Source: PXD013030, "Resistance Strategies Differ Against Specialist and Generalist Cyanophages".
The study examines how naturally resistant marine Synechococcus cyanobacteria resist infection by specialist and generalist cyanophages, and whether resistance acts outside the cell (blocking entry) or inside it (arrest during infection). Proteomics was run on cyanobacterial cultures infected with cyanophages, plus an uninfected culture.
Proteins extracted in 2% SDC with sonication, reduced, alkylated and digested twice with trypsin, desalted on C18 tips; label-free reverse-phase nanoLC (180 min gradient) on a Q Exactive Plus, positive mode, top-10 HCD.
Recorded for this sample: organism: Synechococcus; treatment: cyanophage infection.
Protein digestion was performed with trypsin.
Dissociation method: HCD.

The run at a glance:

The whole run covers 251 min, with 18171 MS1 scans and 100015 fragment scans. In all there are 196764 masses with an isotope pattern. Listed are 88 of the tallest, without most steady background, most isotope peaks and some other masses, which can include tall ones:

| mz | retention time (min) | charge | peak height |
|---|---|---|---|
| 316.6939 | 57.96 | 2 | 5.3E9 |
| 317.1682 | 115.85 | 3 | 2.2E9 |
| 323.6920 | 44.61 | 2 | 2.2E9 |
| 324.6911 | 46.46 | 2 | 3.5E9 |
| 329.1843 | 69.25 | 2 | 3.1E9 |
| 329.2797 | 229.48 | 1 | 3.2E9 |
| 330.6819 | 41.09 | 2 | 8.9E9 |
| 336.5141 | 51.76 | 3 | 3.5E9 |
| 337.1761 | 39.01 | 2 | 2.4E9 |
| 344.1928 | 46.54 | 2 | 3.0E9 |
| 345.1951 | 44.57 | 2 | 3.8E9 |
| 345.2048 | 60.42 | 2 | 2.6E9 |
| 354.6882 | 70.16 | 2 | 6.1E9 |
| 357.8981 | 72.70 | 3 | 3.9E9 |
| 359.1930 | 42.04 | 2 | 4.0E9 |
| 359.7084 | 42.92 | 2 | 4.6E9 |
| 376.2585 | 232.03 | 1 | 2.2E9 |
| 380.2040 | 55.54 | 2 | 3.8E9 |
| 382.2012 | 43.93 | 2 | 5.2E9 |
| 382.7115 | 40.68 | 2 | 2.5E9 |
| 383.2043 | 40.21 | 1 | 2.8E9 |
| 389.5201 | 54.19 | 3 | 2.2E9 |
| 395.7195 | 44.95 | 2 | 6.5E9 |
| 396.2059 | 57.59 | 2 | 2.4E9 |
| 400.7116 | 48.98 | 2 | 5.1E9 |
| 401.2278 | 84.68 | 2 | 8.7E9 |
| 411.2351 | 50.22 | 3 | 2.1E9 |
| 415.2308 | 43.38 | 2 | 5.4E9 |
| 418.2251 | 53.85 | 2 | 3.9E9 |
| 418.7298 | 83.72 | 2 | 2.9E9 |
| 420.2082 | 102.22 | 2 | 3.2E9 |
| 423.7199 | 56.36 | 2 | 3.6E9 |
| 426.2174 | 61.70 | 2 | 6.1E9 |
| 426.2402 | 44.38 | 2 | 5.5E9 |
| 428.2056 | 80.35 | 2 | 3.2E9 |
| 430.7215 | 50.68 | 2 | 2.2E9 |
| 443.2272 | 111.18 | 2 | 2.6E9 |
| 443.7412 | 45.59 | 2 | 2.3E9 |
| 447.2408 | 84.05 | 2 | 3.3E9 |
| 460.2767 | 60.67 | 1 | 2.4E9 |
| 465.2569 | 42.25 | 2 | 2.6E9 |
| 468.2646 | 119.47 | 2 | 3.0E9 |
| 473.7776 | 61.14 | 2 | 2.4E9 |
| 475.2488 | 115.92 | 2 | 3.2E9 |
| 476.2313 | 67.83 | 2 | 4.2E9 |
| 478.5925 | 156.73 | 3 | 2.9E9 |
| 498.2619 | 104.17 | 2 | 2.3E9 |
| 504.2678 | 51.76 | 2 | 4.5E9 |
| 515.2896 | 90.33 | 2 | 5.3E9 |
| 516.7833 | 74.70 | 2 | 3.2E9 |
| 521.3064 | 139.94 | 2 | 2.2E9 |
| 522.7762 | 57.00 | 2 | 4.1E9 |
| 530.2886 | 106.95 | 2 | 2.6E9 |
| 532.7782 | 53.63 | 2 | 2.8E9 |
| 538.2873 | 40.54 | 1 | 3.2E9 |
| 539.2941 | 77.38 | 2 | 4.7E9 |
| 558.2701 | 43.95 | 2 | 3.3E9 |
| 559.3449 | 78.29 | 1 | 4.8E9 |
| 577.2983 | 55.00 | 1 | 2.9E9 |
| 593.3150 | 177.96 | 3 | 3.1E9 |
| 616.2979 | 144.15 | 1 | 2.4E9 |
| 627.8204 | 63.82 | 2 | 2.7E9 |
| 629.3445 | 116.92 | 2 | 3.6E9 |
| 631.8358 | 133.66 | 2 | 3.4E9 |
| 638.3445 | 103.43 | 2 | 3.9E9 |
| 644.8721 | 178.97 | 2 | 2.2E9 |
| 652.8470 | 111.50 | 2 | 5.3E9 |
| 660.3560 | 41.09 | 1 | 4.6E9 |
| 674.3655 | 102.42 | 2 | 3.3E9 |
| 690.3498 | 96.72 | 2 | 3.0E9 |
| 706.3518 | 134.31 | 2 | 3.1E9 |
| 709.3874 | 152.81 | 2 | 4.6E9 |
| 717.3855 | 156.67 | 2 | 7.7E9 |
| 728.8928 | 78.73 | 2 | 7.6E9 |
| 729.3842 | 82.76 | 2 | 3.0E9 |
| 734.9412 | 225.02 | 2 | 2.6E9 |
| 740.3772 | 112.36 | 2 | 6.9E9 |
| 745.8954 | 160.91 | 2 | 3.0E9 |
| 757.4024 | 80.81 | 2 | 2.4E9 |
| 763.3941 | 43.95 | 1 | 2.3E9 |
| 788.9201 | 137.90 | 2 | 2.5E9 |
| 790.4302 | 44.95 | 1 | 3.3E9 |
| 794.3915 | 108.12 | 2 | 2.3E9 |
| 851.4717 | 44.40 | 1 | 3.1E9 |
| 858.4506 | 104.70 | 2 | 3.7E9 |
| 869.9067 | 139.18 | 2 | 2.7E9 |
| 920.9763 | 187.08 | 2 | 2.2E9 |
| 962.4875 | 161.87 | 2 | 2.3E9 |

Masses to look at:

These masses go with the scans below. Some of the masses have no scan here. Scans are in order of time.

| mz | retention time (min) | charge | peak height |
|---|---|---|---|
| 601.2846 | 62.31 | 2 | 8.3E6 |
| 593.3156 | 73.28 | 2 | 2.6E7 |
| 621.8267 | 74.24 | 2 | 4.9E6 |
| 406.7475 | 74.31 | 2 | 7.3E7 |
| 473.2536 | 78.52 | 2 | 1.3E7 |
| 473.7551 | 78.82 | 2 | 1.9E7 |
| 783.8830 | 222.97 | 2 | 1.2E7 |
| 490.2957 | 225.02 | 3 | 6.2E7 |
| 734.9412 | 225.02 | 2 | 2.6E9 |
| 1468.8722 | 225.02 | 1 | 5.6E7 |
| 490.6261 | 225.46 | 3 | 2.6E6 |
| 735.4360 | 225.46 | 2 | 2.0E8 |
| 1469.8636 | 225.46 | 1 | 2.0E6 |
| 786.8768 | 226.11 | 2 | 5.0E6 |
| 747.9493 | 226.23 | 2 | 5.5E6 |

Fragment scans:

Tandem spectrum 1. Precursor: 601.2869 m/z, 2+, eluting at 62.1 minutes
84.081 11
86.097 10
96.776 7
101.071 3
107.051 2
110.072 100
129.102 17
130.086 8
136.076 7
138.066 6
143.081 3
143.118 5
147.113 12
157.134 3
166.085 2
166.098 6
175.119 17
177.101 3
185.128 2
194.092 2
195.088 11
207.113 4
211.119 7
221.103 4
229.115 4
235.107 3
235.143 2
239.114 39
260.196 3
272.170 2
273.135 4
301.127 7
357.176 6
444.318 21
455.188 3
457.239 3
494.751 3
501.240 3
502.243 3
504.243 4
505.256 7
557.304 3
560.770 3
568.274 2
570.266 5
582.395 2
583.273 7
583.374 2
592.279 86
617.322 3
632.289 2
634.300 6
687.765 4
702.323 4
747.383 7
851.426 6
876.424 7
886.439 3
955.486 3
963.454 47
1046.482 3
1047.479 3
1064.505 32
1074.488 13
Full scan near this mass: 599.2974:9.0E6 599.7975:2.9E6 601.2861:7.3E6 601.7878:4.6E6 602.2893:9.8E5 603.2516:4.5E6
Possible identities:
1) HTSEIEQMAR: 99%
Fragment assignments:
m/z 175.119: y1+ +R
m/z 505.256: y4+ +QMA
m/z 634.300: y5+ +E
m/z 747.383: y6+ +I
m/z 876.424: y7+ +E
m/z 963.454: y8+ +S
m/z 1064.505: y9+ +T
m/z 239.114: b2+ +HT
m/z 455.188: b4+ +SE
m/z 568.274: b5+ +I
m/z 1046.482: y9-H2O+
m/z 1047.479: y9-NH3+
m/z 221.103: b2-H2O+
m/z 211.119: a2+
m/z 592.279: prec-H2O++
m/z 86.097: Imm-L/I
m/z 101.071: Imm-Q
m/z 110.072: Imm-H

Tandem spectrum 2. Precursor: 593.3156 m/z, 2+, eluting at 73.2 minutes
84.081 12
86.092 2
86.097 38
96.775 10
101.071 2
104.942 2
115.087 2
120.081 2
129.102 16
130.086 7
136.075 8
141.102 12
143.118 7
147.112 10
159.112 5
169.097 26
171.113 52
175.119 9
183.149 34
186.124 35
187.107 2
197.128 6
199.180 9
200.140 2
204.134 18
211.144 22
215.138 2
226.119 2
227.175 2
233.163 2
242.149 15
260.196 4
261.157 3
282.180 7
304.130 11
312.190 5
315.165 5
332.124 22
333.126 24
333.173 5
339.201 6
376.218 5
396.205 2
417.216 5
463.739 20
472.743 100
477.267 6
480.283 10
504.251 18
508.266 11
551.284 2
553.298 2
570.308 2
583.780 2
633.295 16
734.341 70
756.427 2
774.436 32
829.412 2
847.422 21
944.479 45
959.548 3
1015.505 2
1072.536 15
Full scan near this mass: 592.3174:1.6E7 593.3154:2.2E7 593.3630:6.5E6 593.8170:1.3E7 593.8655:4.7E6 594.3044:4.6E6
Possible identities:
1) IGAPLTESNQR: 99%
Fragment assignments:
m/z 175.119: y1+ +R
m/z 417.216: y3+ +NQ
m/z 504.251: y4+ +S
m/z 633.295: y5+ +E
m/z 734.341: y6+ +T
m/z 847.422: y7+ +L
m/z 944.479: y8+ +P
m/z 472.743: y8++
m/z 1015.505: y9+ +A
m/z 508.266: y9++
m/z 1072.536: y10+ +G
m/z 171.113: b2+ +IG
m/z 242.149: b3+ +A
m/z 339.201: b4+ +P
m/z 829.412: y7-H2O+
m/z 463.739: y8-H2O++
m/z 143.118: a2+
m/z 141.102: internal AP-CO
m/z 169.097: internal AP
m/z 183.149: internal PL-CO
m/z 197.128: internal LT-H2O
m/z 211.144: internal PL
m/z 215.138: internal LT
m/z 226.119: internal GAP
m/z 282.180: internal APL
m/z 312.190: internal PLT
m/z 86.097: Imm-L/I
m/z 101.071: Imm-Q

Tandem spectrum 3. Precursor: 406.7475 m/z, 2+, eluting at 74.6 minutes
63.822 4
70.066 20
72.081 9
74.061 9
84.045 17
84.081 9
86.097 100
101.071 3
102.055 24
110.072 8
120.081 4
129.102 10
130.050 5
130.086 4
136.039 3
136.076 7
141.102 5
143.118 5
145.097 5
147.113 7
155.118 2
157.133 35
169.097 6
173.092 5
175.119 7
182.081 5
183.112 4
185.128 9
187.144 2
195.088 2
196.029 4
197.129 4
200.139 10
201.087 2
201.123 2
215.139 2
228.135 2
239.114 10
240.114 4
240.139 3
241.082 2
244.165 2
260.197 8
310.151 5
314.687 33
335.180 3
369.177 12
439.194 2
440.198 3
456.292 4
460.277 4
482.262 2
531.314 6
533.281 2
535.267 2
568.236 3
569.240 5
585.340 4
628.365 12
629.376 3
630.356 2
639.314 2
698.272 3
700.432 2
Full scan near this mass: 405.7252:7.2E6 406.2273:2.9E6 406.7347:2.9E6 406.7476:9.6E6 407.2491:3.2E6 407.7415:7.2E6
Possible identities:
1) AIPAAEIK: 70%
2) anything else: 30%
Fragment assignments:
m/z 147.113: y1+ +K
m/z 260.197: y2+ +I
m/z 460.277: y4+ +AE
m/z 531.314: y5+ +A
m/z 628.365: y6+ +P
m/z 314.687: y6++
m/z 185.128: b2+ +AI
m/z 129.102: y1-H2O+
m/z 130.086: y1-NH3+
m/z 157.133: a2+
m/z 141.102: internal PA-CO
m/z 169.097: internal PA
m/z 173.092: internal AE-CO
m/z 201.087: internal AE
m/z 369.177: internal PAAE
m/z 482.262: internal PAAEI
m/z 70.066: Imm-P
m/z 84.045: Imm-E-H2O
m/z 84.081: Imm-K-NH3
m/z 86.097: Imm-L/I
m/z 102.055: Imm-E

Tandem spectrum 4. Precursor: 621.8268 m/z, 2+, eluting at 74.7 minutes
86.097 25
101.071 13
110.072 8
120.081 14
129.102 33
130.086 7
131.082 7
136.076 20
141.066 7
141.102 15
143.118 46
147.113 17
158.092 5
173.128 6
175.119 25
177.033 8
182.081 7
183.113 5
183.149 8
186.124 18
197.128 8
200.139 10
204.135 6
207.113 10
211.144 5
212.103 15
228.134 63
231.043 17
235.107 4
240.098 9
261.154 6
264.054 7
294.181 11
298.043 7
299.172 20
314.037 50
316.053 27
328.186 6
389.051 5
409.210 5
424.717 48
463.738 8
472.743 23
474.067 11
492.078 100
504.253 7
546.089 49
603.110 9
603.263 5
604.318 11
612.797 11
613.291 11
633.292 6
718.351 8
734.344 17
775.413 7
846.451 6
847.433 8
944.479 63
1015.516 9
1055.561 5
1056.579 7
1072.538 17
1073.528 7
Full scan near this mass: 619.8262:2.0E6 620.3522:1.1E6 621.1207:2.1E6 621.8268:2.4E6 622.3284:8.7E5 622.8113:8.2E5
Against scan 2, this peptide measures about 57.02 Da heavier. Recurring here: scan 2's y4+, y5+, y6+, y7+, y8+, y8++, y9+ and y10+. Moved by the same mass: that scan's b2+ to 228.134, b3+ to 299.172.
Possible identities:
1) (cam)-IGAPLTESNQR: 85%
2) anything else: 15%
Fragment assignments:
m/z 175.119: y1+ +R
m/z 504.253: y4+ +SNQ
m/z 633.292: y5+ +E
m/z 734.344: y6+ +T
m/z 847.433: y7+ +L
m/z 944.479: y8+ +P
m/z 472.743: y8++
m/z 1015.516: y9+ +A
m/z 1072.538: y10+ +G
m/z 228.134: b2+ +(cam)-IG
m/z 299.172: b3+ +A
m/z 158.092: y1-NH3+
m/z 463.738: y8-H2O++
m/z 143.118: a1+
m/z 200.139: a2+
m/z 86.097: Imm-L/I
m/z 101.071: Imm-Q

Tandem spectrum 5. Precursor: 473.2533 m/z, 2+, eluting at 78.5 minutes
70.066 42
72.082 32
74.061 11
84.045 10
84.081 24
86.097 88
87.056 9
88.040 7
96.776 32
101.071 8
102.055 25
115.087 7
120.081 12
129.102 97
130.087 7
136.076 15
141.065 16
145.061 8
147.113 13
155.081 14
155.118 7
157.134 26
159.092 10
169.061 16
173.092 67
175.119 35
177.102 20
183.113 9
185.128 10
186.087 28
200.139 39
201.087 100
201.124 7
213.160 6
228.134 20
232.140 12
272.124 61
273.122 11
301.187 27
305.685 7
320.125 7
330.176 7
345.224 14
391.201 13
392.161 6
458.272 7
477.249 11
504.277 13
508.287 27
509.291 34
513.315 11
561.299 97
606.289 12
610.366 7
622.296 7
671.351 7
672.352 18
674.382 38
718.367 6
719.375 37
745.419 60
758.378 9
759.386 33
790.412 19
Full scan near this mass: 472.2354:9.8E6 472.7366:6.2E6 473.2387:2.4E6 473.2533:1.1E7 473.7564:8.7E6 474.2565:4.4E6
Possible identities:
1) AEALGLSER: 99%
Fragment assignments:
m/z 175.119: y1+ +R
m/z 504.277: y4+ +LSE
m/z 561.299: y5+ +G
m/z 674.382: y6+ +L
m/z 745.419: y7+ +A
m/z 201.087: b2+ +AE
m/z 272.124: b3+ +A
m/z 173.092: a2+
m/z 84.045: Imm-E-H2O
m/z 86.097: Imm-L/I
m/z 102.055: Imm-E

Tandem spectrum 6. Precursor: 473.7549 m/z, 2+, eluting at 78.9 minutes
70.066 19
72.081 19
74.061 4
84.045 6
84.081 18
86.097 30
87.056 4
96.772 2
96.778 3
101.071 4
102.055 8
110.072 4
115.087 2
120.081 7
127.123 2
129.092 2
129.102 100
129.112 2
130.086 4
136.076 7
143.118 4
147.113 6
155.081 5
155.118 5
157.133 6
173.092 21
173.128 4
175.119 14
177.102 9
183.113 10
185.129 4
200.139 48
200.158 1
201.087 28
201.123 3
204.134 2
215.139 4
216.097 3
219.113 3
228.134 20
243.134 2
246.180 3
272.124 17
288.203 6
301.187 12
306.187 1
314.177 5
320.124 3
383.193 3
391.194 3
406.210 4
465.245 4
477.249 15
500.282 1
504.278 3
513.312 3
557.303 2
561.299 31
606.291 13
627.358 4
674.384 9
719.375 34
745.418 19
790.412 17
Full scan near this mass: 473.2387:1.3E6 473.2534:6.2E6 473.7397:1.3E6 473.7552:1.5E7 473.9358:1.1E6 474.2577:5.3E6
Possible identities:
1) AEALGLSER as its M+1 isotope: 99%
Fragment assignments:
m/z 175.119: y1+ +R
m/z 391.194: y3+ +SE
m/z 504.278: y4+ +L
m/z 561.299: y5+ +G
m/z 674.384: y6+ +L
m/z 745.418: y7+ +A
m/z 201.087: b2+ +AE
m/z 272.124: b3+ +A
m/z 173.092: a2+
m/z 84.045: Imm-E-H2O
m/z 86.097: Imm-L/I
m/z 102.055: Imm-E
m/z 129.112: Imm-R

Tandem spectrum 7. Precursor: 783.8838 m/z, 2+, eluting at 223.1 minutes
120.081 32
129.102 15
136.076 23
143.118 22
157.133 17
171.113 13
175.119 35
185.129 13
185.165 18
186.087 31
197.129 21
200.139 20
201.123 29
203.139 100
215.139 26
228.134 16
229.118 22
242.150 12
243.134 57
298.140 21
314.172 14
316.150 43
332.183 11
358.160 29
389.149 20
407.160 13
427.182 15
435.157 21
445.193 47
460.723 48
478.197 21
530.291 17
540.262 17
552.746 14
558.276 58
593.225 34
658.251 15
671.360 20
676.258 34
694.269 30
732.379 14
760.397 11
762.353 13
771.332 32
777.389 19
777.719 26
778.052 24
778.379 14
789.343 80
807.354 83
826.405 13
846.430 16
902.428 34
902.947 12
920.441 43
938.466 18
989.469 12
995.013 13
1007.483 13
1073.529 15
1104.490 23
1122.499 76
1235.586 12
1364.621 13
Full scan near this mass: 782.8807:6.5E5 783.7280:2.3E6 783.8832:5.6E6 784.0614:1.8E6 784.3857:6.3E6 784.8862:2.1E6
Possible identities:
1) SATM(ox)ADTILSDLELA: 99%
Fragment assignments:
m/z 203.139: y2+ +LA
m/z 332.183: y3+ +E
m/z 407.160: b4+
m/z 478.197: b5+ +A
m/z 593.225: b6+ +D
m/z 694.269: b7+ +T
m/z 807.354: b8+ +I
m/z 920.441: b9+ +L
m/z 1007.483: b10+ +S
m/z 1122.499: b11+ +D
m/z 1235.586: b12+ +L
m/z 1364.621: b13+ +E
m/z 185.129: y2-H2O+
m/z 314.172: y3-H2O+
m/z 389.149: b4-H2O+
m/z 676.258: b7-H2O+
m/z 789.343: b8-H2O+
m/z 902.428: b9-H2O+
m/z 989.469: b10-H2O+
m/z 1104.490: b11-H2O+
m/z 298.140: internal LSD-H2O
m/z 316.150: internal LSD
m/z 358.160: internal DLE
m/z 435.157: internal TM(ox)AD
m/z 445.193: internal SDLE

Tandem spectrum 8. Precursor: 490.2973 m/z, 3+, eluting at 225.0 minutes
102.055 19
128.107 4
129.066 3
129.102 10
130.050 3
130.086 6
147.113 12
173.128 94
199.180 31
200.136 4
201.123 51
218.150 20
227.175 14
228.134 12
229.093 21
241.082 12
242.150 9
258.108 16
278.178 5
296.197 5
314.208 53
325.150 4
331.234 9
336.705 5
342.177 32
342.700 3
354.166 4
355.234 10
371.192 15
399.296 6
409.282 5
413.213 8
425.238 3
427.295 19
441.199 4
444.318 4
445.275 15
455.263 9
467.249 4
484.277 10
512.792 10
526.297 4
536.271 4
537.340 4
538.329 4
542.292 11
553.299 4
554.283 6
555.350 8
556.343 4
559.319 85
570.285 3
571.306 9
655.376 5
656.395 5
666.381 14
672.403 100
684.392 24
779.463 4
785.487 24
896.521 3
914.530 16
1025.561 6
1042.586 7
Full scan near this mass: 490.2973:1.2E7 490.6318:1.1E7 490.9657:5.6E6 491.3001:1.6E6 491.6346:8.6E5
Possible identities:
1) TVLIQELINNIAK: 99%
Fragment assignments:
m/z 147.113: y1+ +K
m/z 218.150: y2+ +A
m/z 331.234: y3+ +I
m/z 445.275: y4+ +N
m/z 559.319: y5+ +N
m/z 672.403: y6+ +I
m/z 336.705: y6++
m/z 785.487: y7+ +L
m/z 914.530: y8+ +E
m/z 1042.586: y9+ +Q
m/z 201.123: b2+ +TV
m/z 314.208: b3+ +L
m/z 427.295: b4+ +I
m/z 555.350: b5+ +Q
m/z 684.392: b6+ +E
m/z 129.102: y1-H2O+
m/z 130.086: y1-NH3+
m/z 542.292: y5-NH3+
m/z 655.376: y6-NH3+
m/z 896.521: y8-H2O+
m/z 1025.561: y9-NH3+
m/z 512.792: y9-H2O++
m/z 296.197: b3-H2O+
m/z 409.282: b4-H2O+
m/z 537.340: b5-H2O+
m/z 666.381: b6-H2O+
m/z 779.463: b7-H2O+
m/z 173.128: a2+
m/z 399.296: a4+
m/z 656.395: a6+
m/z 199.180: internal LI-CO
m/z 227.175: internal LI
m/z 228.134: internal IN
m/z 229.093: internal NN
m/z 242.150: internal IQ
m/z 258.108: internal QE
m/z 342.177: internal INN
m/z 355.234: internal LIQ
m/z 371.192: internal IQE
m/z 413.213: internal NNIA
m/z 455.263: internal LINN
m/z 484.277: internal LIQE
m/z 102.055: Imm-E

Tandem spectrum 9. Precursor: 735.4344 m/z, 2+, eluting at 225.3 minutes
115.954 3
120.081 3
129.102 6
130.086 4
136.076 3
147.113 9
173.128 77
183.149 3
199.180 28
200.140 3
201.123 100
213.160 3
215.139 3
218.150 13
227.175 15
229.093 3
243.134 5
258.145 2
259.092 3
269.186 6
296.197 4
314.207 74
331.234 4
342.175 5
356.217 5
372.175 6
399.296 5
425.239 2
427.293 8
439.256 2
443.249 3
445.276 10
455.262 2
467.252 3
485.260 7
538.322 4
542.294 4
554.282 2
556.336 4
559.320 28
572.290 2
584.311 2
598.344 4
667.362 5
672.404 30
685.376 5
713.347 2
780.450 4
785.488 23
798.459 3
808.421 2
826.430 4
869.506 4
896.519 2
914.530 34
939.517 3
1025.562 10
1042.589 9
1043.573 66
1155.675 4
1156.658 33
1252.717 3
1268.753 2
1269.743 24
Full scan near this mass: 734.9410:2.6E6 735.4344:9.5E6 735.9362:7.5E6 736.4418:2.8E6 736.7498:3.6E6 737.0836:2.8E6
Compared with scan 8, the neutral mass is about 0.98 Da heavier. Shared peaks include that scan's y1+, y2+, y3+, y4+, y5+, y6+, y7+ and y8+. Moved by the same mass: scan 8's b5+ to 556.336, b6+ to 685.376, y9+ to 1043.573.
Possible identities:
1) TVLIQ(deam)ELINNIAK: 99%
Fragment assignments:
m/z 147.113: y1+ +K
m/z 218.150: y2+ +A
m/z 331.234: y3+ +I
m/z 445.276: y4+ +N
m/z 559.320: y5+ +N
m/z 672.404: y6+ +I
m/z 785.488: y7+ +L
m/z 914.530: y8+ +E
m/z 1043.573: y9+ +Q(deam)
m/z 1156.658: y10+ +I
m/z 1269.743: y11+ +L
m/z 201.123: b2+ +TV
m/z 314.207: b3+ +L
m/z 427.293: b4+ +I
m/z 556.336: b5+ +Q(deam)
m/z 685.376: b6+ +E
m/z 798.459: b7+ +L
m/z 1252.717: b11+
m/z 129.102: y1-H2O+
m/z 130.086: y1-NH3+
m/z 200.140: y2-H2O+
m/z 542.294: y5-NH3+
m/z 896.519: y8-H2O+
m/z 1025.562: y9-H2O+
m/z 296.197: b3-H2O+
m/z 538.322: b5-H2O+
m/z 667.362: b6-H2O+
m/z 780.450: b7-H2O+
m/z 173.128: a2+
m/z 399.296: a4+
m/z 199.180: internal LI-CO
m/z 213.160: internal VL
m/z 215.139: internal IQ(deam)-CO
m/z 227.175: internal LI
m/z 229.093: internal NN
m/z 243.134: internal IQ(deam)
m/z 259.092: internal Q(deam)E
m/z 342.175: internal INN
m/z 356.217: internal LIQ(deam)
m/z 372.175: internal IQ(deam)E
m/z 455.262: internal LINN
m/z 485.260: internal LIQ(deam)E

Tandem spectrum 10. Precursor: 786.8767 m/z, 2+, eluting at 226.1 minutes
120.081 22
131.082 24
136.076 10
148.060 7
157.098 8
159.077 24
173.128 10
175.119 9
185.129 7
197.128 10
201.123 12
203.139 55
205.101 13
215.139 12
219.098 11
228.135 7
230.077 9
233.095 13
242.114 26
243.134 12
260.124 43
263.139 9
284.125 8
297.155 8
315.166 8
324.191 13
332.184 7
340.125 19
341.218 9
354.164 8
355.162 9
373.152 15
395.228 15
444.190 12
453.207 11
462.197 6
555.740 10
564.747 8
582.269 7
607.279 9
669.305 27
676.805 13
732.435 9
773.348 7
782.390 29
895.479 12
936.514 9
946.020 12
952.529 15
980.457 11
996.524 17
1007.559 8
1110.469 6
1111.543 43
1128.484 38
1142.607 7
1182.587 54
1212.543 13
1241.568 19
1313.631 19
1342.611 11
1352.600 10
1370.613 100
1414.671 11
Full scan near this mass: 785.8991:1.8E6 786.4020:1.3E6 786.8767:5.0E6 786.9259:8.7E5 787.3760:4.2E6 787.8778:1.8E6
Compared with scan 7, this peptide measures about 5.99 Da heavier. Shared peaks include that scan's y2+ and y3+. Moved by the same mass: scan 7's b11+ to 1128.484, b12+ to 1241.568, b13+ to 1370.613.
Possible identities:
1) SATMADTILSDLELA with a sodium ion in place of a proton (+21.982 Da) (unlocalised): 90%
Fragment assignments:
m/z 203.139: y2+ +LA
m/z 332.184: y3+ +E
m/z 582.269: y5+ +D(na)L
m/z 669.305: y6+ +S
m/z 782.390: y7+ +L
m/z 895.479: y8+ +I
m/z 996.524: y9+ +T
m/z 1111.543: y10+ +D
m/z 1182.587: y11+ +A
m/z 1313.631: y12+ +M
m/z 1414.671: y13+ +T
m/z 159.077: b2+ +SA
m/z 260.124: b3+ +T
m/z 462.197: b5+ +MA
m/z 1128.484: b11+
m/z 1241.568: b12+ +L
m/z 1370.613: b13+ +E
m/z 185.129: y2-H2O+
m/z 242.114: b3-H2O+
m/z 373.152: b4-H2O+
m/z 444.190: b5-H2O+
m/z 773.348: b8-H2O+
m/z 1110.469: b11-H2O+
m/z 1352.600: b13-H2O+
m/z 131.082: a2+
m/z 1342.611: a13+
m/z 173.128: internal LS-CO
m/z 197.128: internal TI-H2O
m/z 201.123: internal LS
m/z 205.101: internal TM-CO
m/z 215.139: internal TI
m/z 233.095: internal TM
m/z 243.134: internal LE

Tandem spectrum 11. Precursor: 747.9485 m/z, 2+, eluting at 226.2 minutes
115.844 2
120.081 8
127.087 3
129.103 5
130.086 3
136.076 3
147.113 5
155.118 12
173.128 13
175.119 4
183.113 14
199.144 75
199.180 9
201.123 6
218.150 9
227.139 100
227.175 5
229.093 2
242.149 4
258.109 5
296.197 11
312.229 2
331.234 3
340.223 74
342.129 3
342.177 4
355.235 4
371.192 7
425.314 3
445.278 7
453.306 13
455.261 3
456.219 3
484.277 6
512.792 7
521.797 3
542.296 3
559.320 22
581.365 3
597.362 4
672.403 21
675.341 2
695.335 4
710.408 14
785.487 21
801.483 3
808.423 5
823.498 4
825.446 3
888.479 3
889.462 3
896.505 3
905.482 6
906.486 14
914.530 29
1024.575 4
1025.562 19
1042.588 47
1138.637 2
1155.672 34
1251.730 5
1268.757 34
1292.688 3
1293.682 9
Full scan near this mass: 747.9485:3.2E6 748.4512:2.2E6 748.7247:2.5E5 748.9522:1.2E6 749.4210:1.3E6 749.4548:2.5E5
Relative to scan 8, the neutral mass is about 26.01 Da heavier. Recurring here: scan 8's y2+, y3+, y4+, y5+, y6+, y7+, y8+ and y9+. Shifted by that mass: that scan's b2+ to 227.139, b3+ to 340.223, b4+ to 453.306, b5+ to 581.365, b6+ to 710.408.
Possible identities:
1) (+26)-TVLIQELINNIAK: 85%
2) anything else: 15%
Fragment assignments:
m/z 147.113: y1+ +K
m/z 218.150: y2+ +A
m/z 331.234: y3+ +I
m/z 445.278: y4+ +N
m/z 559.320: y5+ +N
m/z 672.403: y6+ +I
m/z 785.487: y7+ +L
m/z 914.530: y8+ +E
m/z 1042.588: y9+ +Q
m/z 521.797: y9++
m/z 1155.672: y10+ +I
m/z 1268.757: y11+ +L
m/z 227.139: b2+ +(+26)-TV
m/z 340.223: b3+ +L
m/z 453.306: b4+ +I
m/z 581.365: b5+ +Q
m/z 710.408: b6+ +E
m/z 823.498: b7+ +L
m/z 129.103: y1-H2O+
m/z 130.086: y1-NH3+
m/z 201.123: y2-NH3+
m/z 542.296: y5-NH3+
m/z 1024.575: y9-H2O+
m/z 1025.562: y9-NH3+
m/z 512.792: y9-H2O++
m/z 1138.637: y10-NH3+
m/z 1251.730: y11-NH3+
m/z 199.144: a2+
m/z 312.229: a3+
m/z 425.314: a4+
m/z 199.180: internal LI-CO
m/z 227.175: internal LI
m/z 229.093: internal NN
m/z 242.149: internal IQ
m/z 258.109: internal QE
m/z 342.177: internal INN
m/z 355.235: internal LIQ
m/z 371.192: internal IQE
m/z 455.261: internal LINN
m/z 484.277: internal LIQE

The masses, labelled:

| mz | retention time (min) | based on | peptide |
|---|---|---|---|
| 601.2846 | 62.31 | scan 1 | HTSEIEQMAR |
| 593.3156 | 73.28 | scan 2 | IGAPLTESNQR |
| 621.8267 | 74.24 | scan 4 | (cam)-IGAPLTESNQR |
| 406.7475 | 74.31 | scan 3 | AIPAAEIK (uncertain) |
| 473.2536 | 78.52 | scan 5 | AEALGLSER |
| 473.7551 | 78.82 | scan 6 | AEALGLSER as its M+1 isotope |
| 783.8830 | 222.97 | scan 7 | SATM(ox)ADTILSDLELA |
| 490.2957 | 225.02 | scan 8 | TVLIQELINNIAK |
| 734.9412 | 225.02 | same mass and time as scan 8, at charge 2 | TVLIQELINNIAK |
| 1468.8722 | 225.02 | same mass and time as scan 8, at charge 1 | TVLIQELINNIAK |
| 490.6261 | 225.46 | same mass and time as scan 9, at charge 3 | TVLIQ(deam)ELINNIAK |
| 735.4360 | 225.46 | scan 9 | TVLIQ(deam)ELINNIAK |
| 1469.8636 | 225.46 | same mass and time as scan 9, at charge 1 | TVLIQ(deam)ELINNIAK |
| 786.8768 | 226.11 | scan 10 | SATMADTILSDLELA with a sodium ion in place of a proton (+21.982 Da); the site is not settled |
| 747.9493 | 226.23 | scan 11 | (+26)-TVLIQELINNIAK |